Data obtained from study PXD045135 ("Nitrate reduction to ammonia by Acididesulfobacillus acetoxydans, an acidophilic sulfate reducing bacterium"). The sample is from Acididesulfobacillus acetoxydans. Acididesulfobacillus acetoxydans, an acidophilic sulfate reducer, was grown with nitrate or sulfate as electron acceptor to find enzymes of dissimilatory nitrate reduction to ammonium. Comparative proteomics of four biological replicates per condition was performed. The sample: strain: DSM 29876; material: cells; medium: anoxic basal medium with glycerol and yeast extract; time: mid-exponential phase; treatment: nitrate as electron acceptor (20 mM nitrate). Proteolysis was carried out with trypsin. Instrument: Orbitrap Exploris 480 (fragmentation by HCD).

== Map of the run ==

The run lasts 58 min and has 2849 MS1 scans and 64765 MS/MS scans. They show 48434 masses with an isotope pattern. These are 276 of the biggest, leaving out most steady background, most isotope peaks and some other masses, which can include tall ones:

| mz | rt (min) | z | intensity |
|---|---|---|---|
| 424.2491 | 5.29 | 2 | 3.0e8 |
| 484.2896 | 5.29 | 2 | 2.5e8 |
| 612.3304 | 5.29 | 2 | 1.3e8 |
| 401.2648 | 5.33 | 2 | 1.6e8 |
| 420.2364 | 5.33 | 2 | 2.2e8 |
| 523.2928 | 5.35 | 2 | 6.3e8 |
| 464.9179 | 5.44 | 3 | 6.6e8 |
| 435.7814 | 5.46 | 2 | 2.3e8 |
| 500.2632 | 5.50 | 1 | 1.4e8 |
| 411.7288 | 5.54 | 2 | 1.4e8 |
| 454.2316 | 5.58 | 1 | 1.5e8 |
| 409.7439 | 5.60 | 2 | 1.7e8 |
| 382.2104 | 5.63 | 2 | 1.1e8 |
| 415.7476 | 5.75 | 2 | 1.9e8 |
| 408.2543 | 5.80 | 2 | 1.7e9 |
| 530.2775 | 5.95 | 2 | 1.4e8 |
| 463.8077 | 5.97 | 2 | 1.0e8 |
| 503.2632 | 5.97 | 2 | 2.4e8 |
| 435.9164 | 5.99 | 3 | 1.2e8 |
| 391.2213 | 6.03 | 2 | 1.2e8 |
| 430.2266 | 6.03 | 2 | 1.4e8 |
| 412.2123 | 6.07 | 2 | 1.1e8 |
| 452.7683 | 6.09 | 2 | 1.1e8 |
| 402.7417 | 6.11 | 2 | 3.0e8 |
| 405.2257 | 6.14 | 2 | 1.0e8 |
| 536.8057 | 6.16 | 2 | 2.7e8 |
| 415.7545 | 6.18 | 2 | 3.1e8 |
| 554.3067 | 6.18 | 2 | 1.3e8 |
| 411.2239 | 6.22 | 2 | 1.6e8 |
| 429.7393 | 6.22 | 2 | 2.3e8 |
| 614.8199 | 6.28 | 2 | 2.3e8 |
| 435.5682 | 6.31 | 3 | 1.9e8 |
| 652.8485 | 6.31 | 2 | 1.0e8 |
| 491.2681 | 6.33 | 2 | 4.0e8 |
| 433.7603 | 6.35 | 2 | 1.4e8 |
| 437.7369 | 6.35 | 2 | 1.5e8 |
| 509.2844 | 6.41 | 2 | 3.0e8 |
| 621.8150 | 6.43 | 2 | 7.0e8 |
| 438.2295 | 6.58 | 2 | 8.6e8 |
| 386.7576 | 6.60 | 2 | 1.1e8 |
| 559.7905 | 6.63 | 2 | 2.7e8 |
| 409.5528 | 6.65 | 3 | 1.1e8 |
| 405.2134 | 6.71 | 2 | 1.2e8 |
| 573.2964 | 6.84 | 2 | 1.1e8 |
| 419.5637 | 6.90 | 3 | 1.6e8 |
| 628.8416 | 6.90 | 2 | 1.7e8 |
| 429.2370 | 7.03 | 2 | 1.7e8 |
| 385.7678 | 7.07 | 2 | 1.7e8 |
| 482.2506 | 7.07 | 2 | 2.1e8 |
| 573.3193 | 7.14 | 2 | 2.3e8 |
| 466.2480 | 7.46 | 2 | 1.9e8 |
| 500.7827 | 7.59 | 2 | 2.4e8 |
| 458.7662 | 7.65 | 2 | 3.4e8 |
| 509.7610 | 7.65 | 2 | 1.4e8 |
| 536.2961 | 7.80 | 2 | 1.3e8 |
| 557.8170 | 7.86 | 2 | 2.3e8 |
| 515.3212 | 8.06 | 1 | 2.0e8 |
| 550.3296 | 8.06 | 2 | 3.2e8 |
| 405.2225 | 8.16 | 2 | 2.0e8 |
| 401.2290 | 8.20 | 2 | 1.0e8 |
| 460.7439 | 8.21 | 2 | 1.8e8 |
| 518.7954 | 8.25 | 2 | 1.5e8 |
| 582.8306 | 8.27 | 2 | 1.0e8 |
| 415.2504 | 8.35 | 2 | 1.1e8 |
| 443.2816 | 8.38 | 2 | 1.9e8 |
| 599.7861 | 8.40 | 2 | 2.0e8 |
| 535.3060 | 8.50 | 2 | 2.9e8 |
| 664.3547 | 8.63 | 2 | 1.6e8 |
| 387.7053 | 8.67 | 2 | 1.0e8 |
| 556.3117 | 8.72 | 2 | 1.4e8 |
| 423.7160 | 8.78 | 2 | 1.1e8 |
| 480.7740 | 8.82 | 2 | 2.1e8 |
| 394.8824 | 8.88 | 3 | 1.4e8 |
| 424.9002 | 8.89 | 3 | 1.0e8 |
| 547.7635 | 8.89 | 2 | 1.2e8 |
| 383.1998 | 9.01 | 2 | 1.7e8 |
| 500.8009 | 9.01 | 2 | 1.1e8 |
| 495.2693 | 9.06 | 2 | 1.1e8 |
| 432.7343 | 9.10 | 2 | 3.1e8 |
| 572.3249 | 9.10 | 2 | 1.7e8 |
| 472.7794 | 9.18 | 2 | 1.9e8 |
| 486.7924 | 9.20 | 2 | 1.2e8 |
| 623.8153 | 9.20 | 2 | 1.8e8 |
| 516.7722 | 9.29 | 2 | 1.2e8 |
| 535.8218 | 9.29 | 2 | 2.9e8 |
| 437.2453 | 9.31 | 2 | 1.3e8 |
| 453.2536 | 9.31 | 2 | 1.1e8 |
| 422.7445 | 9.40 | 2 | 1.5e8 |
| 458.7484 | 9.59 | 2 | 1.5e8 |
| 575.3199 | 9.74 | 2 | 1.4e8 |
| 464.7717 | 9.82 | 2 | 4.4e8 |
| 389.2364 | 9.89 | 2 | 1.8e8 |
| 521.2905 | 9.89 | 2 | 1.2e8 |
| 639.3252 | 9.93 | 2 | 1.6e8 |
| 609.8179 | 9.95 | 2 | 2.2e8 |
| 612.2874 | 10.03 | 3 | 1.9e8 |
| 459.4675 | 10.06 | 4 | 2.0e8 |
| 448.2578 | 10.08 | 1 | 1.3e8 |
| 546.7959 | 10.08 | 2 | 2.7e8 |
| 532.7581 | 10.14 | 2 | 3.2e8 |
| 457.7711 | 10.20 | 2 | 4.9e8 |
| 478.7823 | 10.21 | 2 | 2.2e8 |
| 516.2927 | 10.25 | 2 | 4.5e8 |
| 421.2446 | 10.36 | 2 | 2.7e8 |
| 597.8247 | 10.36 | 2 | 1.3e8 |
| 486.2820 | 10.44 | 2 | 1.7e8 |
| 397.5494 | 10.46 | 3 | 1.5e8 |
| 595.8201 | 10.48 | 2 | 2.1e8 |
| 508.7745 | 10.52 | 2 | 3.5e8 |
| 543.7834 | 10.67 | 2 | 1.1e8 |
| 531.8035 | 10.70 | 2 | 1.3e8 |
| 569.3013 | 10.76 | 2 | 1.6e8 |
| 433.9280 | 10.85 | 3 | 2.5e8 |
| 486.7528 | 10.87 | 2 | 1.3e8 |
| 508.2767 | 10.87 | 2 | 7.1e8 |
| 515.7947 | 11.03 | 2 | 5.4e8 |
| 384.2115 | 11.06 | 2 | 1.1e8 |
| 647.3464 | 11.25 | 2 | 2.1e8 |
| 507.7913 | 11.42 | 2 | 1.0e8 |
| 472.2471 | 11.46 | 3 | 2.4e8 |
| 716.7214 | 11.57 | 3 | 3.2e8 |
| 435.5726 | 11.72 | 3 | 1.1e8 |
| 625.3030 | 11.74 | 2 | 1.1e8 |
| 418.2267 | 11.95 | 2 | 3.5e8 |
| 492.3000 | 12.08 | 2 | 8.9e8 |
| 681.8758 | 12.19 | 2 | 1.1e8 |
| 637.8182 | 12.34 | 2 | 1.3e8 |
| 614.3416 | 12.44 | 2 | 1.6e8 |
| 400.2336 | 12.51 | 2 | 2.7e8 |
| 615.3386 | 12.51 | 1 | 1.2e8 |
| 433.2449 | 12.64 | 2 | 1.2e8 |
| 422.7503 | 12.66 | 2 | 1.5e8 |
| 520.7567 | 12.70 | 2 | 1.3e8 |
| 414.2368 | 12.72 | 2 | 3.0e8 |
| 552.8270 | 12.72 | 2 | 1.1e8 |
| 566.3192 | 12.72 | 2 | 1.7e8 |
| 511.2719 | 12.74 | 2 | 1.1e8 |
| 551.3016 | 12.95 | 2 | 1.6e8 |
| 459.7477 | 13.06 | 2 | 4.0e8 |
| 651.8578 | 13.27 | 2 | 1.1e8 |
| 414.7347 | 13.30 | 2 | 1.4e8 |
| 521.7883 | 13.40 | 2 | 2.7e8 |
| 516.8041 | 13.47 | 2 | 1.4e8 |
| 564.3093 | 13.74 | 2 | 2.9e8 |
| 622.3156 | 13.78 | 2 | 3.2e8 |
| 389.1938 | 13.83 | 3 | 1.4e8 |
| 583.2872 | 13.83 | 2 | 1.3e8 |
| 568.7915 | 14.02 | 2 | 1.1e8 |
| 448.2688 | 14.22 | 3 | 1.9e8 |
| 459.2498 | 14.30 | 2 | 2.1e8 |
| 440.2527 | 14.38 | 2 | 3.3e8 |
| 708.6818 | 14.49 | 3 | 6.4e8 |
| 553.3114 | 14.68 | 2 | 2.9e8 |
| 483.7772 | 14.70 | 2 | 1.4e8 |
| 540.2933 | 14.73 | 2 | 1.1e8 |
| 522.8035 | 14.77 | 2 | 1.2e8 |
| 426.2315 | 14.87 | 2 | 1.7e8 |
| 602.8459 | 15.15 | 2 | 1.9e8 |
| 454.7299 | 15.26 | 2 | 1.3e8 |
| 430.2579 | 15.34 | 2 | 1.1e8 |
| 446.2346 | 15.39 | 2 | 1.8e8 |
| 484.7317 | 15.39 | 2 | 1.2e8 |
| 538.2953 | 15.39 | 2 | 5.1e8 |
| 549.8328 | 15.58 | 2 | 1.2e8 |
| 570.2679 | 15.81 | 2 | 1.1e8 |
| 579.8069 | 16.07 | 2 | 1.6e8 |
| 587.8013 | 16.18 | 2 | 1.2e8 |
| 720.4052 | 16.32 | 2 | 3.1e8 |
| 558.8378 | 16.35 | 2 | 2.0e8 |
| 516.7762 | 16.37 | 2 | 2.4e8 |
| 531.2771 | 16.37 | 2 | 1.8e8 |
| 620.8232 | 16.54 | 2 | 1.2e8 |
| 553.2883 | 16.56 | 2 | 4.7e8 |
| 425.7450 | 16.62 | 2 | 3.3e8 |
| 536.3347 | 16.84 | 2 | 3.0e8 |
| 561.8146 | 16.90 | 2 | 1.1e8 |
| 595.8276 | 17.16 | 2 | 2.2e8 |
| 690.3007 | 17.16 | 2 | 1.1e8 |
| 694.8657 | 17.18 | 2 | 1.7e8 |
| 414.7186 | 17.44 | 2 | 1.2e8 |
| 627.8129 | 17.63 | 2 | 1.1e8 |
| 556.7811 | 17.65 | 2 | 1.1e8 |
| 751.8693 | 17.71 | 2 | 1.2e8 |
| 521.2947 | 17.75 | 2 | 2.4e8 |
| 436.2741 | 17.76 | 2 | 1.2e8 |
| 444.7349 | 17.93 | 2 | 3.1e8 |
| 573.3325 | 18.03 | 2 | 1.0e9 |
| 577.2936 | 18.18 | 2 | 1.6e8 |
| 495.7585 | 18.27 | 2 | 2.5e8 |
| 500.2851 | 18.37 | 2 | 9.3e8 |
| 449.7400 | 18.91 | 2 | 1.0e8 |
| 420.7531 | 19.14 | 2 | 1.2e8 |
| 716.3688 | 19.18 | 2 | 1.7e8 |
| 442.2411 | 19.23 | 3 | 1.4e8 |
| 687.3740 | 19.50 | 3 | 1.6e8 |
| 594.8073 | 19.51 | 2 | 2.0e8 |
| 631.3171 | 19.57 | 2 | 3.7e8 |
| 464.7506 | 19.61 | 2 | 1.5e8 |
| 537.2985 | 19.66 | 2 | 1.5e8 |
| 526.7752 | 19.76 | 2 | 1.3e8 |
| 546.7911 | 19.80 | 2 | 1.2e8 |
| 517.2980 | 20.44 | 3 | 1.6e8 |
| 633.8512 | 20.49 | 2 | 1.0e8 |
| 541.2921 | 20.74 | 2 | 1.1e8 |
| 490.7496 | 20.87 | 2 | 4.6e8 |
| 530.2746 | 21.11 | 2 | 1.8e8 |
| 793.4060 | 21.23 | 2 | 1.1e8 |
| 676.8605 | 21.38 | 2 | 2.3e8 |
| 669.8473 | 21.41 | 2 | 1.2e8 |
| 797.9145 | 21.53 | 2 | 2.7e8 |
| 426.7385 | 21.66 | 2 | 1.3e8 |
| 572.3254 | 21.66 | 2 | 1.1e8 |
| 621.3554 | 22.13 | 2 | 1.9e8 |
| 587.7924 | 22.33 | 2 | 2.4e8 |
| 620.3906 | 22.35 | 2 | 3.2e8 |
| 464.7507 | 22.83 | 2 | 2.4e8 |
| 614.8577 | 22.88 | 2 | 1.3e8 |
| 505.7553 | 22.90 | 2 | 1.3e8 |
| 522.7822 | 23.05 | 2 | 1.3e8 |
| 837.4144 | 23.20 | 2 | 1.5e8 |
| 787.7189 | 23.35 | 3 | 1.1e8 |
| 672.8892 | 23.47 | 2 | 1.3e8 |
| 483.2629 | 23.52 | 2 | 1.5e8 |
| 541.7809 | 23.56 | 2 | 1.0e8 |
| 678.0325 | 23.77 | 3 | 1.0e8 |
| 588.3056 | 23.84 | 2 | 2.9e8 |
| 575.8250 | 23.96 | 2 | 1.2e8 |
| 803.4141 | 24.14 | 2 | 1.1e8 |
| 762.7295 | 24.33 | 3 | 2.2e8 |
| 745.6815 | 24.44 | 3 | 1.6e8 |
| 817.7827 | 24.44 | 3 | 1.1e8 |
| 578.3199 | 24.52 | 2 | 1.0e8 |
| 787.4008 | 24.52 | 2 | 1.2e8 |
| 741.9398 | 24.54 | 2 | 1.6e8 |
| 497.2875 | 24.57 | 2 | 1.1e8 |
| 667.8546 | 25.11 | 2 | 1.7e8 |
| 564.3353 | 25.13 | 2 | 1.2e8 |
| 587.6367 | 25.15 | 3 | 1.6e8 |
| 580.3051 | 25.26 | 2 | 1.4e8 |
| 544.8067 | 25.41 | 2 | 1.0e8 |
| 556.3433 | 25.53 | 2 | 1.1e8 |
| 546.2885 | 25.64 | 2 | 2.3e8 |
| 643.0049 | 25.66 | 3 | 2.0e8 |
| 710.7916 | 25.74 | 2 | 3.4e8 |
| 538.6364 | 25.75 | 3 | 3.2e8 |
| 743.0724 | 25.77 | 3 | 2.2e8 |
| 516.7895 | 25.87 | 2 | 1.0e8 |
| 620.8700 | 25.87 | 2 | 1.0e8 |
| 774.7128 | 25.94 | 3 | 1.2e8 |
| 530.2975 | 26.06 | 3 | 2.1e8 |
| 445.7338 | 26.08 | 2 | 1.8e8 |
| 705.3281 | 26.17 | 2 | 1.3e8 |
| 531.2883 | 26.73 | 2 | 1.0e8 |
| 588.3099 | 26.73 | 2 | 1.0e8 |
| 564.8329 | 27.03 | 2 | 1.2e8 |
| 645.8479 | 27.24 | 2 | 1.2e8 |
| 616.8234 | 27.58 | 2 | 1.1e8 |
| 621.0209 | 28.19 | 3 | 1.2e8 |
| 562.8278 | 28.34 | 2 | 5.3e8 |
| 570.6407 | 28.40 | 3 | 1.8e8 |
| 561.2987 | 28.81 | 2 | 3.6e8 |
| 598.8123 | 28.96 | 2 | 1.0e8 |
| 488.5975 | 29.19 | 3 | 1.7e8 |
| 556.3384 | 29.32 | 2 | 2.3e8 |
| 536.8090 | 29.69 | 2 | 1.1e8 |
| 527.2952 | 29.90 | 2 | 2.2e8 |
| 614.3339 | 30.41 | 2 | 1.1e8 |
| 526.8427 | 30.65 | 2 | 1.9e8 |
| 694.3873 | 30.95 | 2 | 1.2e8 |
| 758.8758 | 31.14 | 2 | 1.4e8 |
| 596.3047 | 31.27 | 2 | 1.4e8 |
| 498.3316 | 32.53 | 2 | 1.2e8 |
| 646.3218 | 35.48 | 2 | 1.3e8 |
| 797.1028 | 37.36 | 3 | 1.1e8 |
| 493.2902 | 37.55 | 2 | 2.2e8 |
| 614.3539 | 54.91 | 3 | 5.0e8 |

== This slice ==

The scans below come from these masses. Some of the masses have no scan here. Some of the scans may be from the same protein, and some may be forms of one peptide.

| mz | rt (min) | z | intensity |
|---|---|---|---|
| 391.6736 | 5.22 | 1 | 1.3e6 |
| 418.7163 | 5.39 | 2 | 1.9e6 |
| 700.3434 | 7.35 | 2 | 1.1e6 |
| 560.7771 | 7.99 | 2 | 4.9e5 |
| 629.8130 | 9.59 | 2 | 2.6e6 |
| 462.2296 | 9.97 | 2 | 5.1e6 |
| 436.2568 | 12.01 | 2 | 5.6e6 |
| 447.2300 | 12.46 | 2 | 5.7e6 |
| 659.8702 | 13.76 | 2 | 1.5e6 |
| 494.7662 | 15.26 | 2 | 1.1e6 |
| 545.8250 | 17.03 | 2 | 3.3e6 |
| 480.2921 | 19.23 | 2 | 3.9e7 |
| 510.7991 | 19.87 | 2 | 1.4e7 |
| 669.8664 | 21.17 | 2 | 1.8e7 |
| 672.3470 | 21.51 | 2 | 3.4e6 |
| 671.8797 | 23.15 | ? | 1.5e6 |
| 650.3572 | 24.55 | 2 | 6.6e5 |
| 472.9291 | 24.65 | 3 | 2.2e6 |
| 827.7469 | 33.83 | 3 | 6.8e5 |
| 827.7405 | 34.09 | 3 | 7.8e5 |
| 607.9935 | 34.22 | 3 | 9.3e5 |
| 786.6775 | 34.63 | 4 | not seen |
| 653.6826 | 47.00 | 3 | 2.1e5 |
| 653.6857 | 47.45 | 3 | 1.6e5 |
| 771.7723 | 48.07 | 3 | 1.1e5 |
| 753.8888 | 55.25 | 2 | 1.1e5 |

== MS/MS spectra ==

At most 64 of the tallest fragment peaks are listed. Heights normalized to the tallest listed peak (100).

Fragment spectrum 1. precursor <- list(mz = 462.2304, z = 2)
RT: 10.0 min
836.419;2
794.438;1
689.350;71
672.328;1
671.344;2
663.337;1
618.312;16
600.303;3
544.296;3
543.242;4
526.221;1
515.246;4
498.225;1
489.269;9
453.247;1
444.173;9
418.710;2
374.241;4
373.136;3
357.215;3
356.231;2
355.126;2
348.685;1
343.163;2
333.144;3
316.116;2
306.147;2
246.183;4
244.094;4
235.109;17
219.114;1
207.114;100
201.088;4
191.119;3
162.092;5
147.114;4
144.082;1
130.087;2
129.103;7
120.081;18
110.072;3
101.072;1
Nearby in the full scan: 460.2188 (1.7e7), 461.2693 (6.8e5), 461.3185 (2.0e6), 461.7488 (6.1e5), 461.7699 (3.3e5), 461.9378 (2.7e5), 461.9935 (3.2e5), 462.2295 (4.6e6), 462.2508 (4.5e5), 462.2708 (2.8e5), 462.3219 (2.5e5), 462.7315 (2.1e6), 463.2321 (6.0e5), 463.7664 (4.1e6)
Matches: {"SFAEDQVK": 0.99}
Explained peaks: 147.114 (y1) | 246.183 (y2) | 374.241 (y3) | 489.269 (y4) | 618.312 (y5) | 689.350 (y6) | 836.419 (y7) | 418.710 (y7^2) | 235.109 (b2) | 306.147 (b3) | 129.103 (y1-H2O) | 130.087 (y1-NH3) | 356.231 (y3-H2O) | 357.215 (y3-NH3) | 600.303 (y5-H2O) | 671.344 (y6-H2O) | 672.328 (y6-NH3) | 207.114 (a2) | 191.119 (internal FA-CO) | 201.088 (internal AE) | 219.114 (internal FA) | 244.094 (internal DQ) | 316.116 (internal AED) | 343.163 (internal DQV) | 355.126 (internal EDQ-H2O) | 373.136 (internal EDQ) | 444.173 (internal AEDQ) | 101.072 (immonium Q) | 120.081 (immonium F)

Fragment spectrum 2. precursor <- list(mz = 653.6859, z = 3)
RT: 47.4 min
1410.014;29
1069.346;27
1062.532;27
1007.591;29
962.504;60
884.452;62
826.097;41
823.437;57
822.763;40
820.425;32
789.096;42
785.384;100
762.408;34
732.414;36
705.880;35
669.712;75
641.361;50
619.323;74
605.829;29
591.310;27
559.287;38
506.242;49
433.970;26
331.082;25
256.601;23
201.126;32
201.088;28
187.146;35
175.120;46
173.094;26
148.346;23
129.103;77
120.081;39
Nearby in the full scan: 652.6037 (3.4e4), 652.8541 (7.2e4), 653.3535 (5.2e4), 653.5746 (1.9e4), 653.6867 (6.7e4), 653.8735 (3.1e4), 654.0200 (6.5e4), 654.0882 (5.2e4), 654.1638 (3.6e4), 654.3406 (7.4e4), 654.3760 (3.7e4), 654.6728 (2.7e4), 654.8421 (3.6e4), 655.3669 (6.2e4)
Matches: {"RDSLSPEVLTELIEAMR": 0.99}
Explained peaks: 175.120 (y1) | 506.242 (y4) | 619.323 (y5) | 732.414 (y6) | 962.504 (y8) | 559.287 (b5) | 785.384 (b7) | 884.452 (b8)

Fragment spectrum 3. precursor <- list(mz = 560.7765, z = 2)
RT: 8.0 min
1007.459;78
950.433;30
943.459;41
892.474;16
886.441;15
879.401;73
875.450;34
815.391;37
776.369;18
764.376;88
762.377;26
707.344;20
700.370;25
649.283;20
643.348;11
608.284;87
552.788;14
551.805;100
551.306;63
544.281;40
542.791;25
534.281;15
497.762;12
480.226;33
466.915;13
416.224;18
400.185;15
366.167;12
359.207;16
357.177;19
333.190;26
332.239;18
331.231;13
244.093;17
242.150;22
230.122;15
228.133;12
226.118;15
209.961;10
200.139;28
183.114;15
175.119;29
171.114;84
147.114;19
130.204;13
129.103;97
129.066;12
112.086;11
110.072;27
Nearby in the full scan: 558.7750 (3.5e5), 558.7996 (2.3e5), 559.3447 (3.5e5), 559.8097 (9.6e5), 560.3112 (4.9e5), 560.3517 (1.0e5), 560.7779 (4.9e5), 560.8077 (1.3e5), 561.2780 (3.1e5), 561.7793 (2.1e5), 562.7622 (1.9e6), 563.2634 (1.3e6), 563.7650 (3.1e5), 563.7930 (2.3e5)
Matches: {"LGADGVQM[+15.9949]GTR": 0.99}
Explained peaks: 175.119 (y1) | 333.190 (y3) | 480.226 (y4) | 608.284 (y5) | 707.344 (y6) | 764.376 (y7) | 879.401 (y8) | 950.433 (y9) | 1007.459 (y10) | 171.114 (b2) | 242.150 (b3) | 357.177 (b4) | 416.224 (y4-CH4SO) | 544.281 (y5-CH4SO) | 700.370 (y7-CH4SO) | 886.441 (y9-CH4SO) | 943.459 (y10-CH4SO) | 244.093 (internal GAD) | 400.185 (internal DGVQ) | 112.086 (immonium R-NH3)

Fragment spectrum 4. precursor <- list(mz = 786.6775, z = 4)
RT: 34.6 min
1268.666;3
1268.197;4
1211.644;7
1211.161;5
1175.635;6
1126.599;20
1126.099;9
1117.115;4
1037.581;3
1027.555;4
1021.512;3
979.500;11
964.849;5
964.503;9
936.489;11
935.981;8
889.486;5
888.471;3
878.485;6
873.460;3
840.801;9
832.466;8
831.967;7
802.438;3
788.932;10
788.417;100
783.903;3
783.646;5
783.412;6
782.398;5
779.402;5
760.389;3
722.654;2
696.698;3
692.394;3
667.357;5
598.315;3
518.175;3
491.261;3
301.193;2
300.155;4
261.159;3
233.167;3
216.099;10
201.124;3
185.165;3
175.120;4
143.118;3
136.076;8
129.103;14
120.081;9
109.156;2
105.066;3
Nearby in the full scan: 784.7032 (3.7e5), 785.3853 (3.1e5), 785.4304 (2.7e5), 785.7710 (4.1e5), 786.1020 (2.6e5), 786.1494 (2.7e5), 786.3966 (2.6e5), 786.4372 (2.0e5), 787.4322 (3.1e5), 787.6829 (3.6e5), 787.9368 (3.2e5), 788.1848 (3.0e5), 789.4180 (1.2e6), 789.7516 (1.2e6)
Matches: unassigned

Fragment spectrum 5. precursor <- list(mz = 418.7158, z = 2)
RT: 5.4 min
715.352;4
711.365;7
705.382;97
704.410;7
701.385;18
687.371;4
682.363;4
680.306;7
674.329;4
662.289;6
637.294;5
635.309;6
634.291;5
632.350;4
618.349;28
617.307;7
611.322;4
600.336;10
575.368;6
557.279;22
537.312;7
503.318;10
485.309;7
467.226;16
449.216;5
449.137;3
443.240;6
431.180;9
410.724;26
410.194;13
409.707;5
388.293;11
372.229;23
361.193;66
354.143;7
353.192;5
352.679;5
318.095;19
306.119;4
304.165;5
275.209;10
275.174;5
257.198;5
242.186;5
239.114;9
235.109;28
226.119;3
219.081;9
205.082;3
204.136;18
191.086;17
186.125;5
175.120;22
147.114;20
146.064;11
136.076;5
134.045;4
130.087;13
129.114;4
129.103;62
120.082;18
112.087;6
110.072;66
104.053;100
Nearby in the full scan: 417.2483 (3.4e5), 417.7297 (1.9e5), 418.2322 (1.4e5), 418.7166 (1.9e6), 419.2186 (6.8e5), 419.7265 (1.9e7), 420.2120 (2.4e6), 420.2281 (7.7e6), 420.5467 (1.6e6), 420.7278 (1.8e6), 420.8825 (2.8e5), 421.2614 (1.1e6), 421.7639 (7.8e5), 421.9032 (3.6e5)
Matches: {"MSDDLKK": 0.99}
Explained peaks: 147.114 (y1) | 275.209 (y2) | 388.293 (y3) | 503.318 (y4) | 618.349 (y5) | 705.382 (y6) | 353.192 (y6^2) | 219.081 (b2) | 449.137 (b4) | 129.103 (y1-H2O) | 130.087 (y1-NH3) | 257.198 (y2-H2O) | 485.309 (y4-H2O) | 600.336 (y5-H2O) | 687.371 (y6-H2O) | 191.086 (a2) | 409.707 (p-H2O^2) | 318.095 (internal SDD) | 431.180 (internal SDDL) | 104.053 (immonium M)

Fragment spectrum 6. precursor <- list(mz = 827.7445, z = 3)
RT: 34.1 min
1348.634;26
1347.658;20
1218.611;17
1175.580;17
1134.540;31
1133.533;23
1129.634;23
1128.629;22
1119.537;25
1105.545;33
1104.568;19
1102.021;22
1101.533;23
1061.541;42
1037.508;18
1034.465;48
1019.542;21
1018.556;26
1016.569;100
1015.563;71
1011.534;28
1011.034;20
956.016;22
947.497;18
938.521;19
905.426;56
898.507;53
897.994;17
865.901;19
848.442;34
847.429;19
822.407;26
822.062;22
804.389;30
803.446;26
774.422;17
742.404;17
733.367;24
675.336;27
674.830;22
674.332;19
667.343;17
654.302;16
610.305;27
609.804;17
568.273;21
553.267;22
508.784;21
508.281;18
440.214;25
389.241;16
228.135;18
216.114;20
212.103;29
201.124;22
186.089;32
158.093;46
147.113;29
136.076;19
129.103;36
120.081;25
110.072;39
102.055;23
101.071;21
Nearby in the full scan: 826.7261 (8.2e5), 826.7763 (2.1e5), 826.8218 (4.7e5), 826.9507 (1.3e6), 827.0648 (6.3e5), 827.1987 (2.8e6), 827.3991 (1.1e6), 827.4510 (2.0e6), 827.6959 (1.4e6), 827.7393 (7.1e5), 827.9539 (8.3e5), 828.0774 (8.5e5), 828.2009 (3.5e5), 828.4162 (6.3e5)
Matches: {"APDHYLETVGSHLGETMGNIIAR": 0.60}
Explained peaks: 774.422 (y7) | 1061.541 (y10) | 654.302 (b12^2) | 158.093 (y1-NH3) | 822.062 (p-NH3^3) | 102.055 (immonium E) | 110.072 (immonium H) | 136.076 (immonium Y)

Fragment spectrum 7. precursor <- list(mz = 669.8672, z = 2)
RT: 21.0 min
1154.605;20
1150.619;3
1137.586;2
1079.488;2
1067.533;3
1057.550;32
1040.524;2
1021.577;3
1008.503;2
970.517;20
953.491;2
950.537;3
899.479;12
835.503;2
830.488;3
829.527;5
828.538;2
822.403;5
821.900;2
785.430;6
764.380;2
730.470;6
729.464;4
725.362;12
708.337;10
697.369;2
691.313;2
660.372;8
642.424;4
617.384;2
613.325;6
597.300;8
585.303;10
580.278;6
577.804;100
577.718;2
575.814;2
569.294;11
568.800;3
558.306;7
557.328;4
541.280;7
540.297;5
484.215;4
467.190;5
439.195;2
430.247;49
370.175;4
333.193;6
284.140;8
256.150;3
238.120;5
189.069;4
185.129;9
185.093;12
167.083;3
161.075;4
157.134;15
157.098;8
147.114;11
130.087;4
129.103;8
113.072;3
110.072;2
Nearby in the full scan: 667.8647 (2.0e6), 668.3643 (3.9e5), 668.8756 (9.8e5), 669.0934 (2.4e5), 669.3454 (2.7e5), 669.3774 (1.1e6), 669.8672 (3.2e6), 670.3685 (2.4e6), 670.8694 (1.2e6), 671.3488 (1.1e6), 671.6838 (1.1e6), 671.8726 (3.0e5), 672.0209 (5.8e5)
Matches: {"LAPSANNIQPWK": 0.99}
Explained peaks: 147.114 (y1) | 333.193 (y2) | 430.247 (y3) | 558.306 (y4) | 785.430 (y6) | 899.479 (y7) | 970.517 (y8) | 1057.550 (y9) | 1154.605 (y10) | 577.804 (y10^2) | 613.325 (y11^2) | 185.129 (b2) | 129.103 (y1-H2O) | 130.087 (y1-NH3) | 540.297 (y4-H2O) | 541.280 (y4-NH3) | 953.491 (y8-NH3) | 1040.524 (y9-NH3) | 568.800 (y10-H2O^2) | 569.294 (y10-NH3^2) | 157.134 (a2) | 157.098 (internal PS-CO) | 167.083 (internal PS-H2O) | 185.093 (internal PS) | 284.140 (internal PW) | 370.175 (internal PSAN) | 484.215 (internal PSANN) | 597.300 (internal PSANNI)

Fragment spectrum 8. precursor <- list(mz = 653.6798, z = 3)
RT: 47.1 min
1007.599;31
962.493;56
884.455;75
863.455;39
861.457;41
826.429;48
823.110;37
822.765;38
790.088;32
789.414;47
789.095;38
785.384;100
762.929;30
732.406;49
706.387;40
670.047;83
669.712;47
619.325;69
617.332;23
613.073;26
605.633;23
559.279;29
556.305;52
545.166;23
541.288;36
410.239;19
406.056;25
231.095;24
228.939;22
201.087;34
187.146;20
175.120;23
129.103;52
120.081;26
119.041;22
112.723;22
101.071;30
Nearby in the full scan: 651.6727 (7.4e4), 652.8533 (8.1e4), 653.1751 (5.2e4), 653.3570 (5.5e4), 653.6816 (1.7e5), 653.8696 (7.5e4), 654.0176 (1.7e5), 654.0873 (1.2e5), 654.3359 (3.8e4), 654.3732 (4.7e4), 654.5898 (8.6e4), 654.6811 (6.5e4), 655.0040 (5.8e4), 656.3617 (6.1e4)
Same precursor as scan 2 and at about the same time. Recurring here: that scan's b5, b7, b8, y1, y5, y6 and y8.
Matches: {"RDSLSPEVLTELIEAMR": 0.99}
Explained peaks: 175.120 (y1) | 619.325 (y5) | 732.406 (y6) | 861.457 (y7) | 962.493 (y8) | 559.279 (b5) | 785.384 (b7) | 884.455 (b8) | 541.288 (b10-NH3^2)

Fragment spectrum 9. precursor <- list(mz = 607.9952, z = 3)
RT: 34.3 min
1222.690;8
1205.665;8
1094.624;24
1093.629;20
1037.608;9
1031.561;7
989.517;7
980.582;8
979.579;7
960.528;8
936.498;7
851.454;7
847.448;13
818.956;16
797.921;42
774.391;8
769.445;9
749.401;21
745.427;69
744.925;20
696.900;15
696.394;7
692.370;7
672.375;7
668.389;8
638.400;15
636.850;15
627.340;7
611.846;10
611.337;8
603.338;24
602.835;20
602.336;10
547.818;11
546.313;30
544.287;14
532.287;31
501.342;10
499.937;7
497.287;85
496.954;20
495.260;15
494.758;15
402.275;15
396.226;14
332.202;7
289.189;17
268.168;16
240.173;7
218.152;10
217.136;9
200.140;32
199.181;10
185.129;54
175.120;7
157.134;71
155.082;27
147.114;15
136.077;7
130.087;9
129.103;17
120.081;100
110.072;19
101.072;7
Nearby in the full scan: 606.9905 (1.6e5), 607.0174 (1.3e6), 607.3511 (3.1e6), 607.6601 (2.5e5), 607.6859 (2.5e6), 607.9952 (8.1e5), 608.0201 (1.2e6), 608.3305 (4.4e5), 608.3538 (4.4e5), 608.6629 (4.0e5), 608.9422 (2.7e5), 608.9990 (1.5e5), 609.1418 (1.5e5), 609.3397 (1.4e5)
Matches: {"NLPPFGFLDYNKLQR": 0.90}
Explained peaks: 175.120 (y1) | 936.498 (y7) | 627.340 (y10^2) | 749.401 (y12^2) | 499.937 (y12^3) | 797.921 (y13^2) | 532.287 (y13^3) | 1031.561 (y8-H2O) | 200.140 (a2) | 101.072 (immonium Q) | 120.081 (immonium F) | 136.077 (immonium Y)
Probably co-isolated: AIFPGIQGGPLMHVIAAK [z=3] - 147.114 (y1) | 185.129 (b2) | 218.152 (y2) | 289.189 (y3) | 332.202 (b3) | 402.275 (y4) | 501.342 (y5) | 638.400 (y6) | 769.445 (y7) | 979.579 (y9) | 1093.629 (y11)

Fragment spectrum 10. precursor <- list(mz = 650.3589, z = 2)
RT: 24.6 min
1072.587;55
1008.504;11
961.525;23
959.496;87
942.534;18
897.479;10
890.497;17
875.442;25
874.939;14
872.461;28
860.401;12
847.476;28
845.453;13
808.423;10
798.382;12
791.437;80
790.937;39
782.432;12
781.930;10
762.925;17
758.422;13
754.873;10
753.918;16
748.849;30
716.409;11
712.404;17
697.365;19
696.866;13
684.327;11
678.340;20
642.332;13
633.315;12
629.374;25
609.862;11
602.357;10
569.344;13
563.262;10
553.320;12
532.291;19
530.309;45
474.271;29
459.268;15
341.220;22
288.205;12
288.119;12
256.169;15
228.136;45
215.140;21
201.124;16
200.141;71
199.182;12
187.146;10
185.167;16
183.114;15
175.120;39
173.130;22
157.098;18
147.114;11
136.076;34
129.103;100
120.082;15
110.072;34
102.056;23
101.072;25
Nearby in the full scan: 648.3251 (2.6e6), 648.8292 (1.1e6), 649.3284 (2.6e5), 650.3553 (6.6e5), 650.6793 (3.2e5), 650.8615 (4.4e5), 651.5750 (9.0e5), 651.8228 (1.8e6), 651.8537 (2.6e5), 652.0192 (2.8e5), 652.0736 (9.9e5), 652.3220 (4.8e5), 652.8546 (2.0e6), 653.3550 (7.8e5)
Matches: {"NLLSNEVAGNIR": 0.99}
Explained peaks: 175.120 (y1) | 288.205 (y2) | 459.268 (y4) | 530.309 (y5) | 629.374 (y6) | 758.422 (y7) | 872.461 (y8) | 959.496 (y9) | 1072.587 (y10) | 228.136 (b2) | 341.220 (b3) | 200.141 (a2) | 102.056 (immonium E)

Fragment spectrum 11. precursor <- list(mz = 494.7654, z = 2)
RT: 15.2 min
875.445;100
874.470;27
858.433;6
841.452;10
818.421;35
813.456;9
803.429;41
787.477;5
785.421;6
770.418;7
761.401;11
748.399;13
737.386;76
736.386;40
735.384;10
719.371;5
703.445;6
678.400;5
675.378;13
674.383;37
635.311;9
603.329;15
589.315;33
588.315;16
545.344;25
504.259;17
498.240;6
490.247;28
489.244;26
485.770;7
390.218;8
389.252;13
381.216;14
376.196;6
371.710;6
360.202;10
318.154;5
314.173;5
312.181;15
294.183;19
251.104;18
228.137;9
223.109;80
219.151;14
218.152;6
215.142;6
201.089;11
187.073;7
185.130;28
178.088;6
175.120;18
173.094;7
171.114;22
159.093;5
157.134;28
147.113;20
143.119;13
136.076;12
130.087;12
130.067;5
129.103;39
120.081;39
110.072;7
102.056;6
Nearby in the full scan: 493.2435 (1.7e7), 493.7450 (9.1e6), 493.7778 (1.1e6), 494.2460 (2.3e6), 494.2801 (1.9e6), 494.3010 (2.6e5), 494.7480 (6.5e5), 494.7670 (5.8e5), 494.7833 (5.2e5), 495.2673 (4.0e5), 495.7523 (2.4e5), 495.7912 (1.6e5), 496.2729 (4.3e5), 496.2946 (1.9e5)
Matches: {"LGGSAVNGWK": 0.99}
Explained peaks: 147.113 (y1) | 390.218 (y3) | 504.259 (y4) | 603.329 (y5) | 761.401 (y7) | 818.421 (y8) | 875.445 (y9) | 171.114 (b2) | 228.137 (b3) | 129.103 (y1-H2O) | 130.087 (y1-NH3) | 143.119 (a2) | 485.770 (p-H2O^2) | 159.093 (immonium W)
Probably co-isolated: LAEEGVTLR [z=2] - 175.120 (y1) | 185.130 (b2) | 314.173 (b3) | 389.252 (y3) | 545.344 (y5) | 803.429 (y7) | 874.470 (y8)

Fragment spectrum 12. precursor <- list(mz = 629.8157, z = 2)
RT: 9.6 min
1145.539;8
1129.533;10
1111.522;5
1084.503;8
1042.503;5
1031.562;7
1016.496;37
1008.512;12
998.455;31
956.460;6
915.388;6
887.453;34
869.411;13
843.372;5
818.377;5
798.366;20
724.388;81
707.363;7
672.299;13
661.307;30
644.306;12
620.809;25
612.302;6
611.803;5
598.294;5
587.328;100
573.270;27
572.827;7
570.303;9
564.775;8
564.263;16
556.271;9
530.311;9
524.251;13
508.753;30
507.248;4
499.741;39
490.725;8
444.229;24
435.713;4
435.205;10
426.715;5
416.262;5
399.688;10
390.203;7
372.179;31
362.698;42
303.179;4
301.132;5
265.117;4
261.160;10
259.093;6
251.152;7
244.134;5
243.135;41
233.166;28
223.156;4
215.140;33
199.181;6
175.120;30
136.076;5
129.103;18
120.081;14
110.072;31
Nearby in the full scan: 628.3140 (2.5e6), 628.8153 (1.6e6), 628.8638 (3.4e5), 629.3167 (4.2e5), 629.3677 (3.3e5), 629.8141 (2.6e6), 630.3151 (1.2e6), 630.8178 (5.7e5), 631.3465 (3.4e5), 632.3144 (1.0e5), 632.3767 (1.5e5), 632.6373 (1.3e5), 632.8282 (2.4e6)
Matches: {"LEEYHGNLQR": 0.99}
Explained peaks: 175.120 (y1) | 303.179 (y2) | 416.262 (y3) | 530.311 (y4) | 587.328 (y5) | 724.388 (y6) | 362.698 (y6^2) | 887.453 (y7) | 444.229 (y7^2) | 1016.496 (y8) | 508.753 (y8^2) | 1145.539 (y9) | 573.270 (y9^2) | 243.135 (b2) | 372.179 (b3) | 672.299 (b5) | 843.372 (b7) | 956.460 (b8) | 1084.503 (b9) | 570.303 (y5-NH3) | 707.363 (y6-NH3) | 435.713 (y7-NH3^2) | 499.741 (y8-H2O^2) | 564.263 (y9-H2O^2) | 215.140 (a2) | 644.306 (a5) | 620.809 (p-H2O^2) | 259.093 (internal EE) | 301.132 (internal YH) | 110.072 (immonium H) | 136.076 (immonium Y)
Probably co-isolated: FIEAHHSFDR [z=2] - 261.160 (b2) | 390.203 (b3) | 524.251 (y4) | 661.307 (y5) | 798.366 (y6) | 869.411 (y7) | 998.455 (y8)

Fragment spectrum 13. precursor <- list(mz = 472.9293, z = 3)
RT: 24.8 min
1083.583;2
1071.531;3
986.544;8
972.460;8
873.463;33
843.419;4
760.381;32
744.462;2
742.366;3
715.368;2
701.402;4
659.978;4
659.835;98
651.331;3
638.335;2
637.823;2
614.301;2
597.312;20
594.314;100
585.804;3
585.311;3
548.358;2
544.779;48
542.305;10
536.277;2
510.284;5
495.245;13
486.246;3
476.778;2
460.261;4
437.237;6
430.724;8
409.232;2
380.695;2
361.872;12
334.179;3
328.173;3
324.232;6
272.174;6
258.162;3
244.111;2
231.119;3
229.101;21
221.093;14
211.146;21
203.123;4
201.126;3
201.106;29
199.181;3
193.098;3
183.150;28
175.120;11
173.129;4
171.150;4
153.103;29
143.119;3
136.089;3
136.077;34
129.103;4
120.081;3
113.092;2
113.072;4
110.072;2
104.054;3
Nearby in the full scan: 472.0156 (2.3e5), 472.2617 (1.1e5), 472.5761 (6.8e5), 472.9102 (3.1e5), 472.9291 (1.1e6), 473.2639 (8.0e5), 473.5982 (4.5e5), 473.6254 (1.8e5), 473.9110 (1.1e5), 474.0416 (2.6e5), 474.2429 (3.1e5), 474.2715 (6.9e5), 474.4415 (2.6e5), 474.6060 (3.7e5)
Matches: {"YGLPIIYSTHPR": 0.99}
Explained peaks: 175.120 (y1) | 272.174 (y2) | 409.232 (y3) | 510.284 (y4) | 597.312 (y5) | 760.381 (y6) | 380.695 (y6^2) | 873.463 (y7) | 437.237 (y7^2) | 986.544 (y8) | 542.305 (y9^2) | 361.872 (y9^3) | 221.093 (b2) | 334.179 (b3) | 742.366 (y6-H2O) | 193.098 (a2) | 324.232 (internal LPI) | 110.072 (immonium H) | 136.077 (immonium Y)

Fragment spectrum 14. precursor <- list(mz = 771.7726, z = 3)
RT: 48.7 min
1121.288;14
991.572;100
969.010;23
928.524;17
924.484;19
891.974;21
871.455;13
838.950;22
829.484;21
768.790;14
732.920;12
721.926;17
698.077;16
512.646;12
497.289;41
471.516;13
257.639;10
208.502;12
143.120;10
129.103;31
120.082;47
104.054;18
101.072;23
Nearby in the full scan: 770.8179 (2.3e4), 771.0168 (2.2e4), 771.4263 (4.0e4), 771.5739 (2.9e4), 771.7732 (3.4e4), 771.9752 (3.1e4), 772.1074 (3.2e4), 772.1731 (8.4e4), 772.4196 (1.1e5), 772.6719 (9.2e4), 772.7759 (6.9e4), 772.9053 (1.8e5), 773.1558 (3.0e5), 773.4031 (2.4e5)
Matches: none found

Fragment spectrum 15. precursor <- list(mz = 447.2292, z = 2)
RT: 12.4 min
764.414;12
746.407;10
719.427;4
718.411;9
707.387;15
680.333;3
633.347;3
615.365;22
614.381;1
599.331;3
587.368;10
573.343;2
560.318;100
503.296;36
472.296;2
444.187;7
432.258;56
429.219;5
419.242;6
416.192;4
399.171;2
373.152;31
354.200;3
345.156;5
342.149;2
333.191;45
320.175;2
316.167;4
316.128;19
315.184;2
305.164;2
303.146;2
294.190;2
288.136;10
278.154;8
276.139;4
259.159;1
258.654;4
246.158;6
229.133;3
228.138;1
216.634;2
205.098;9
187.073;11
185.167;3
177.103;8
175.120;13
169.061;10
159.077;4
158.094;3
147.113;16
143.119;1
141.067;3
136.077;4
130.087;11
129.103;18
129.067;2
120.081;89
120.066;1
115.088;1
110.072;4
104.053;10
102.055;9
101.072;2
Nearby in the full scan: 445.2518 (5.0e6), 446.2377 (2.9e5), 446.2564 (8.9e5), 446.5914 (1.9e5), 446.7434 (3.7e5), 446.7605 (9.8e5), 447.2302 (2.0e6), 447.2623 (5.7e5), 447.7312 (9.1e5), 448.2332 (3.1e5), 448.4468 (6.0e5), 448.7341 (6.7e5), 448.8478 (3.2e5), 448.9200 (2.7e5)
Matches: {"EGFGAVSAR": 0.99}
Explained peaks: 175.120 (y1) | 246.158 (y2) | 333.191 (y3) | 432.258 (y4) | 216.634 (y4^2) | 503.296 (y5) | 560.318 (y6) | 707.387 (y7) | 354.200 (y7^2) | 764.414 (y8) | 187.073 (b2) | 158.094 (y1-NH3) | 229.133 (y2-NH3) | 315.184 (y3-H2O) | 316.167 (y3-NH3) | 746.407 (y8-H2O) | 169.061 (b2-H2O) | 316.128 (b3-H2O) | 373.152 (b4-H2O) | 444.187 (b5-H2O) | 102.055 (a1) | 159.077 (a2) | 101.072 (internal GA-CO) | 129.067 (internal GA) | 177.103 (internal GF-CO) | 205.098 (internal GF) | 228.138 (internal GAV) | 120.081 (immonium F)

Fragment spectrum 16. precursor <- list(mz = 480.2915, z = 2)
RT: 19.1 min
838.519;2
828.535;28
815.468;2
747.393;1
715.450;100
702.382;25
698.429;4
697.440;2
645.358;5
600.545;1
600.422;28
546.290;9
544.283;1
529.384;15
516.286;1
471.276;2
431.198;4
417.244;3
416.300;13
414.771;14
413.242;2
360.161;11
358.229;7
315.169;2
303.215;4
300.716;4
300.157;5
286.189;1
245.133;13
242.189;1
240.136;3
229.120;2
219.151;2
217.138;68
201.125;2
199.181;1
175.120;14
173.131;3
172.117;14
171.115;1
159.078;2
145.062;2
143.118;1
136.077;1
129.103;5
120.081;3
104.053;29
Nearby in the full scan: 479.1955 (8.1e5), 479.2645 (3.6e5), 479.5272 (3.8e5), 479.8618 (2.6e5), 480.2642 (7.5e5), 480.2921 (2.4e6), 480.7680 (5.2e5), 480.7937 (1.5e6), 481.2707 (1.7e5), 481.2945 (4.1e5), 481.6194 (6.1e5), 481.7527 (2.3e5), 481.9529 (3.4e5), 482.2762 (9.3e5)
Matches: {"MLDAILKR": 0.99}
Explained peaks: 175.120 (y1) | 303.215 (y2) | 416.300 (y3) | 529.384 (y4) | 600.422 (y5) | 300.716 (y5^2) | 715.450 (y6) | 358.229 (y6^2) | 828.535 (y7) | 414.771 (y7^2) | 245.133 (b2) | 360.161 (b3) | 431.198 (b4) | 544.283 (b5) | 286.189 (y2-NH3) | 697.440 (y6-H2O) | 698.429 (y6-NH3) | 217.138 (a2) | 516.286 (a5) | 201.125 (internal LD-CO) | 229.120 (internal LD) | 242.189 (internal LK) | 300.157 (internal LDA) | 413.242 (internal LDAI) | 104.053 (immonium M)
Probably co-isolated: GSLGVELER [z=2] - 145.062 (b2) | 315.169 (b4) | 417.244 (y3) | 546.290 (y4) | 645.358 (y5) | 702.382 (y6) | 815.468 (y7)

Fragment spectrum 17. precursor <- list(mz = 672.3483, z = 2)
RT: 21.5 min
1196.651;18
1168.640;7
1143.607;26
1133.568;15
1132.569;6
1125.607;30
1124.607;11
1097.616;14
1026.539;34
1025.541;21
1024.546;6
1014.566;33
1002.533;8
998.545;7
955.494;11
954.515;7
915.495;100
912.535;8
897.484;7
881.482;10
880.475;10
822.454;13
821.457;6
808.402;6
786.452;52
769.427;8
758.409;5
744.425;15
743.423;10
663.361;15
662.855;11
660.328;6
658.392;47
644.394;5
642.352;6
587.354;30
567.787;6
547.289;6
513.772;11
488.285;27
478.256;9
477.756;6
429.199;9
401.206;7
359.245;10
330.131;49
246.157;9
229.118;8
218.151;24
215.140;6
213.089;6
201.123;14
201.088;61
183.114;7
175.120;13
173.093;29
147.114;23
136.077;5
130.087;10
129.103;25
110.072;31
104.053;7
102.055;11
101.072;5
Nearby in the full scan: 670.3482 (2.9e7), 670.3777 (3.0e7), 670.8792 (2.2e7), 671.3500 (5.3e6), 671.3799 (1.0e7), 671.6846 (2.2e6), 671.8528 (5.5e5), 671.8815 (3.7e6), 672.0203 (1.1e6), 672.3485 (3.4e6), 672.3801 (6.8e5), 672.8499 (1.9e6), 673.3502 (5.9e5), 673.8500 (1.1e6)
Matches: {"AEEVEQAVELAR": 0.99}
Explained peaks: 175.120 (y1) | 246.157 (y2) | 359.245 (y3) | 488.285 (y4) | 587.354 (y5) | 658.392 (y6) | 786.452 (y7) | 915.495 (y8) | 1014.566 (y9) | 1143.607 (y10) | 201.088 (b2) | 330.131 (b3) | 429.199 (b4) | 769.427 (y7-NH3) | 897.484 (y8-H2O) | 173.093 (a2) | 401.206 (a4) | 201.123 (internal EV-CO) | 229.118 (internal EV) | 101.072 (immonium Q) | 102.055 (immonium E)

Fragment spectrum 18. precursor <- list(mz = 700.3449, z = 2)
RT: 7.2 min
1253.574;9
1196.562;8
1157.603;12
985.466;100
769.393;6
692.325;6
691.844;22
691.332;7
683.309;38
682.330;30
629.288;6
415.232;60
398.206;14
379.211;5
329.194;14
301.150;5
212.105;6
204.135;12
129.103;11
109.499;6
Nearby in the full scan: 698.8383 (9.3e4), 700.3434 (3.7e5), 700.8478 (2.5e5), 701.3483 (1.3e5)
Matches: {"RGPEETVTDPNGK": 0.90}
Explained peaks: 204.135 (y2) | 415.232 (y4) | 769.393 (b7) | 985.466 (b9) | 1196.562 (b11) | 1253.574 (b12) | 129.103 (y1-H2O) | 301.150 (y3-NH3) | 398.206 (y4-NH3) | 212.105 (internal PN)

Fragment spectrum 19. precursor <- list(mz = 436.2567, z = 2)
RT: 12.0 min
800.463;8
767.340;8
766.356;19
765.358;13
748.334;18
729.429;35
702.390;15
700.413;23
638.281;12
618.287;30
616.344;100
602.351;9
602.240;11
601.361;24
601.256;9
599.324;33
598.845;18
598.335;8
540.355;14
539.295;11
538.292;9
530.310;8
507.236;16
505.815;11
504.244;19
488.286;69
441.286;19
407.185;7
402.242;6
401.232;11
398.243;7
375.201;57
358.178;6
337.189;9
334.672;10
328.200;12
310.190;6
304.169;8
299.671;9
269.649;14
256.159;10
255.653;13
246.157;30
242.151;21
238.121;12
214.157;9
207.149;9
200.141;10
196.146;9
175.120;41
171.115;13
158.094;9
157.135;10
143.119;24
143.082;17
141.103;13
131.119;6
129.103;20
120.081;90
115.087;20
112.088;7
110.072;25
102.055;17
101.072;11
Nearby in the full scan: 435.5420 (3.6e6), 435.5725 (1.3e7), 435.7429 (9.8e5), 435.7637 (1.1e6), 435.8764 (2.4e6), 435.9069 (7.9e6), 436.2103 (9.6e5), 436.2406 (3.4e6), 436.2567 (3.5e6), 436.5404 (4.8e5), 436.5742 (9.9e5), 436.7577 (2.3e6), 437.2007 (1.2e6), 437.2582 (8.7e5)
Matches: {"AAIQIAER": 0.99}
Explained peaks: 175.120 (y1) | 375.201 (y3) | 488.286 (y4) | 616.344 (y5) | 729.429 (y6) | 800.463 (y7) | 143.082 (b2) | 158.094 (y1-NH3) | 358.178 (y3-NH3) | 598.335 (y5-H2O) | 599.324 (y5-NH3) | 299.671 (y5-H2O^2) | 115.087 (a2) | 101.072 (immonium Q) | 102.055 (immonium E) | 112.088 (immonium R-NH3)
Probably co-isolated: AKQIVFNEEAR [z=3] - 200.141 (b2) | 246.157 (y2) | 328.200 (b3) | 441.286 (b4) | 504.244 (y4) | 540.355 (b5) | 618.287 (y5) | 765.358 (y6)

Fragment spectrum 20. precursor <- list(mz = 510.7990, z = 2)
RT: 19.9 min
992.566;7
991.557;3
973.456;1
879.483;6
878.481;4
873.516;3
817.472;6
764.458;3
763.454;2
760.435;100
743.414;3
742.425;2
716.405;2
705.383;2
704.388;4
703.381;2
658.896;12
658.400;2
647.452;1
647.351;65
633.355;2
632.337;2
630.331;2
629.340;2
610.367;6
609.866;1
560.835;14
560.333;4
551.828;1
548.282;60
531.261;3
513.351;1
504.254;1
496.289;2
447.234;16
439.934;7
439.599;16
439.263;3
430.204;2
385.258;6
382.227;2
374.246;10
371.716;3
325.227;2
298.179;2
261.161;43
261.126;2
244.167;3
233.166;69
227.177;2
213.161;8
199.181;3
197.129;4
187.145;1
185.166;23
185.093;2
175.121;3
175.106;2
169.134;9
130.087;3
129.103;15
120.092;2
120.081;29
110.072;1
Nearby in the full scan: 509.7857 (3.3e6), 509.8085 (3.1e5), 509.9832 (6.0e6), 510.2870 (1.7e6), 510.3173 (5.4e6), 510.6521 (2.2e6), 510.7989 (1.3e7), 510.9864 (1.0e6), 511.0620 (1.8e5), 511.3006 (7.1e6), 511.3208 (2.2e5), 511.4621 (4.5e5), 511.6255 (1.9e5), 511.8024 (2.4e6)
Matches: {"FIIVTGTNR": 0.99}
Explained peaks: 175.121 (y1) | 447.234 (y4) | 548.282 (y5) | 647.351 (y6) | 760.435 (y7) | 873.516 (y8) | 261.161 (b2) | 374.246 (b3) | 430.204 (y4-NH3) | 629.340 (y6-H2O) | 742.425 (y7-H2O) | 743.414 (y7-NH3) | 371.716 (y7-H2O^2) | 233.166 (a2) | 199.181 (internal II-CO) | 227.177 (internal II) | 120.081 (immonium F)
Probably co-isolated: LVPVKLDSYKPLR [z=3] - 213.161 (b2) | 385.258 (y3) | 513.351 (y4) | 763.454 (y6) | 878.481 (y7) | 991.557 (y8)

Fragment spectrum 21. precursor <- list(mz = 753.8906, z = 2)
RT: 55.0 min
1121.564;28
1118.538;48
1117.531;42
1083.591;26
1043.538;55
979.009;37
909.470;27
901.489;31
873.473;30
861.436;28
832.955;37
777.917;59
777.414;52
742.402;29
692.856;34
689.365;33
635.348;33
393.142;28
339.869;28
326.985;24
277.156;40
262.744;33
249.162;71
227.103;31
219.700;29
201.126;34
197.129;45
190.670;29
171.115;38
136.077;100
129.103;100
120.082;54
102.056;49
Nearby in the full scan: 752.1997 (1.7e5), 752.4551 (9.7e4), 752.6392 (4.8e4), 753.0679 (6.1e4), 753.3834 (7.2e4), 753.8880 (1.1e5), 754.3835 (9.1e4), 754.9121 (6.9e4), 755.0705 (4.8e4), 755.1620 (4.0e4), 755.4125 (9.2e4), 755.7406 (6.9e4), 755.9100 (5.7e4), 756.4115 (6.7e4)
Matches: no reliable match

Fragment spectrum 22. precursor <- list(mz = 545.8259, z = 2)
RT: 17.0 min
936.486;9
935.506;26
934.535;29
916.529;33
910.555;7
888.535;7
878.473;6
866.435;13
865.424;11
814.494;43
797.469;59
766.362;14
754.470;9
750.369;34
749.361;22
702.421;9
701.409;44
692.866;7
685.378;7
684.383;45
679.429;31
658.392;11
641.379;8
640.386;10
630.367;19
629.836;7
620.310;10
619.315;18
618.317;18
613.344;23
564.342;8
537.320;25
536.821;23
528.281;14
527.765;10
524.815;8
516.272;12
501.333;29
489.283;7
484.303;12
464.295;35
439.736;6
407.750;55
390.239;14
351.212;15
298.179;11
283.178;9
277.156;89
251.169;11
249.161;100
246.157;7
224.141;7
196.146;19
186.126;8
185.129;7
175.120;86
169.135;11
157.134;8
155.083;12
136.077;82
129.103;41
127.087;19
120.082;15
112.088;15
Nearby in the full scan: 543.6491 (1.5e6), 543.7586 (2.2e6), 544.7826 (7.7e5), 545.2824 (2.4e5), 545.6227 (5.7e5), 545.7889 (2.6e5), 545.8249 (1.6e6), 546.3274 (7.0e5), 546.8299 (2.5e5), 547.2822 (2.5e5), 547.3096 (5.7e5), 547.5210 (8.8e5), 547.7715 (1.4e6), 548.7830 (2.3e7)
Matches: {"YLLAEGIRR": 0.99}
Explained peaks: 175.120 (y1) | 501.333 (y4) | 251.169 (y4^2) | 630.367 (y5) | 701.409 (y6) | 351.212 (y6^2) | 814.494 (y7) | 407.750 (y7^2) | 464.295 (y8^2) | 277.156 (b2) | 390.239 (b3) | 916.529 (b8) | 484.303 (y4-NH3) | 613.344 (y5-NH3) | 684.383 (y6-NH3) | 797.469 (y7-NH3) | 910.555 (y8-NH3) | 249.161 (a2) | 888.535 (a8) | 536.821 (p-H2O^2) | 537.320 (p-NH3^2) | 157.134 (internal LA-CO) | 185.129 (internal LA) | 112.088 (immonium R-NH3) | 136.077 (immonium Y)

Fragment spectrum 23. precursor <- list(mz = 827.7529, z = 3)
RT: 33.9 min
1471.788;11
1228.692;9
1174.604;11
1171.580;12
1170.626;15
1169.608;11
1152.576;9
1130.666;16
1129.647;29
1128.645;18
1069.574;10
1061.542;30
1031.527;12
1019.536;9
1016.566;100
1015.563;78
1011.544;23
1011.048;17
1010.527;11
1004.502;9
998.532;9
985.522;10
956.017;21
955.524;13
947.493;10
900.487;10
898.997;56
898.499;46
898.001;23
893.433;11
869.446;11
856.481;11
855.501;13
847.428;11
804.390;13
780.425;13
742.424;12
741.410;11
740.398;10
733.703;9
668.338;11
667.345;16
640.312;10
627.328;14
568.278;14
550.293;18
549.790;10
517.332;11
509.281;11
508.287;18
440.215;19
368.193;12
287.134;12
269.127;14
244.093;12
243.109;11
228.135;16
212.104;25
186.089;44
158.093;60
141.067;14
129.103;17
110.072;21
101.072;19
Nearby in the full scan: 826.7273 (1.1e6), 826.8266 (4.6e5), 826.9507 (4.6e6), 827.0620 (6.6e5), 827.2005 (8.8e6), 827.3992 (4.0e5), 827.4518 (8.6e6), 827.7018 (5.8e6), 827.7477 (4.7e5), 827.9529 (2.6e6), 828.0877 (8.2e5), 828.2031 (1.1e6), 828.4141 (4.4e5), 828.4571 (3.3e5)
Matches: {"APDHYLETVGSHLGETMGNIIAR": 0.60}
Explained peaks: 1004.502 (y9) | 1061.542 (y10) | 1174.604 (y11) | 158.093 (y1-NH3) | 110.072 (immonium H)
Probably co-isolated: NATVDKLLNEAVQNPNLDQVIPTYHKIEK [z=4] - 186.089 (b2) | 287.134 (b3) | 517.332 (y4) | 1015.563 (y8) | 1128.645 (y9)

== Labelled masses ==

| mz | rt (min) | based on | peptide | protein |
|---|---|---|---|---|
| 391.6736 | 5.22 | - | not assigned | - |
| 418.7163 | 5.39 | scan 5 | MSDDLKK | FCD domain protein (A0A8S0XD87) |
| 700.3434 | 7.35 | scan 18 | RGPEETVTDPNGK | Cytochrome d ubiquinol oxidase subunit 1 (A0A8S0WGT6) |
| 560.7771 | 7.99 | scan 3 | LGADGVQM[+15.9949]GTR | Probable nitronate monooxygenase (A0A8S0Y437) |
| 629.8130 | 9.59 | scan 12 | LEEYHGNLQR | hslV |
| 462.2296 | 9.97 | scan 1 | SFAEDQVK | Nitroreductase family (A0A8S0X4P0) |
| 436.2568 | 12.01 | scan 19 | AAIQIAER | Small acid-soluble spore protein, alpha/beta-type, conserved site (A0A8S0W4Q3) |
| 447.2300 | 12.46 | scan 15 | EGFGAVSAR | Small acid-soluble spore protein, alpha/beta-type, conserved site (A0A8S0W4Q3) |
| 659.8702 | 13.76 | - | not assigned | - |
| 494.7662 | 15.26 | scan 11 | LGGSAVNGWK | Leu/Ile/Val-binding protein family signature (A0A8S0XVU6) |
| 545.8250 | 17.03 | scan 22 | YLLAEGIRR | UDP-N-acetylglucosamine 2-epimerase (A0A8S0X1H9) |
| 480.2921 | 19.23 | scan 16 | MLDAILKR | Nitroreductase family (A0A8S0X4P0) |
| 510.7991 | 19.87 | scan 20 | FIIVTGTNR | Nitroreductase family (A0A8S0X4P0) |
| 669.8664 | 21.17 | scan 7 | LAPSANNIQPWK | Nitroreductase family (A0A8S0X4P0) |
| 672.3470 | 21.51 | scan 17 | AEEVEQAVELAR | UDP-N-acetylglucosamine 2-epimerase (A0A8S0X1H9) |
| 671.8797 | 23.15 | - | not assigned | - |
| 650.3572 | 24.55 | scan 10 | NLLSNEVAGNIR | FCD domain protein (A0A8S0XD87) |
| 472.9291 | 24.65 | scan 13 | YGLPIIYSTHPR | UDP-N-acetylglucosamine 2-epimerase (A0A8S0X1H9) |
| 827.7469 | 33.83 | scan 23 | APDHYLETVGSHLGETMGNIIAR (uncertain) | UDP-N-acetylglucosamine 2-epimerase (A0A8S0X1H9), if the peptide is right |
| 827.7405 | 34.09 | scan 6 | APDHYLETVGSHLGETMGNIIAR (uncertain) | UDP-N-acetylglucosamine 2-epimerase (A0A8S0X1H9), if the peptide is right |
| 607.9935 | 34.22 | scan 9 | NLPPFGFLDYNKLQR | UDP-N-acetylglucosamine 2-epimerase (A0A8S0X1H9) |
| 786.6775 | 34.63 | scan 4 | not assigned | - |
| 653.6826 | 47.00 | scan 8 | RDSLSPEVLTELIEAMR | Nitroreductase family (A0A8S0X4P0) |
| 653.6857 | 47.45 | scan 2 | RDSLSPEVLTELIEAMR | Nitroreductase family (A0A8S0X4P0) |
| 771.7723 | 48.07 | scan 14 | not assigned | - |
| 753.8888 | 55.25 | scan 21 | not assigned | - |

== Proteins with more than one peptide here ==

- Scans 1, 2, 7, 8, 16 and 20: 5 peptides of Nitroreductase family (DEACI_1603, A0A8S0X4P0). These scans cover residues 1-8, 16-53 and 108-115 of its 157 residues.
- Scans 5 and 10: 2 peptides of FCD domain protein (DEACI_0475, A0A8S0XD87). These scans cover residues 8-19 and 132-138 of its 230 residues.
- Scans 9, 13, 17 and 22: 4 peptides of UDP-N-acetylglucosamine 2-epimerase (DEACI_2087, A0A8S0X1H9). These scans cover residues 154-162, 230-241, 259-273 and 321-332 of its 375 residues. Scans 6 and 23 may belong here too.
- Scans 15 and 19: 2 peptides of Small acid-soluble spore protein, alpha/beta-type, conserved site (DEACI_1747, A0A8S0W4Q3). These scans cover residues 30-38 and 46-53 of its 57 residues.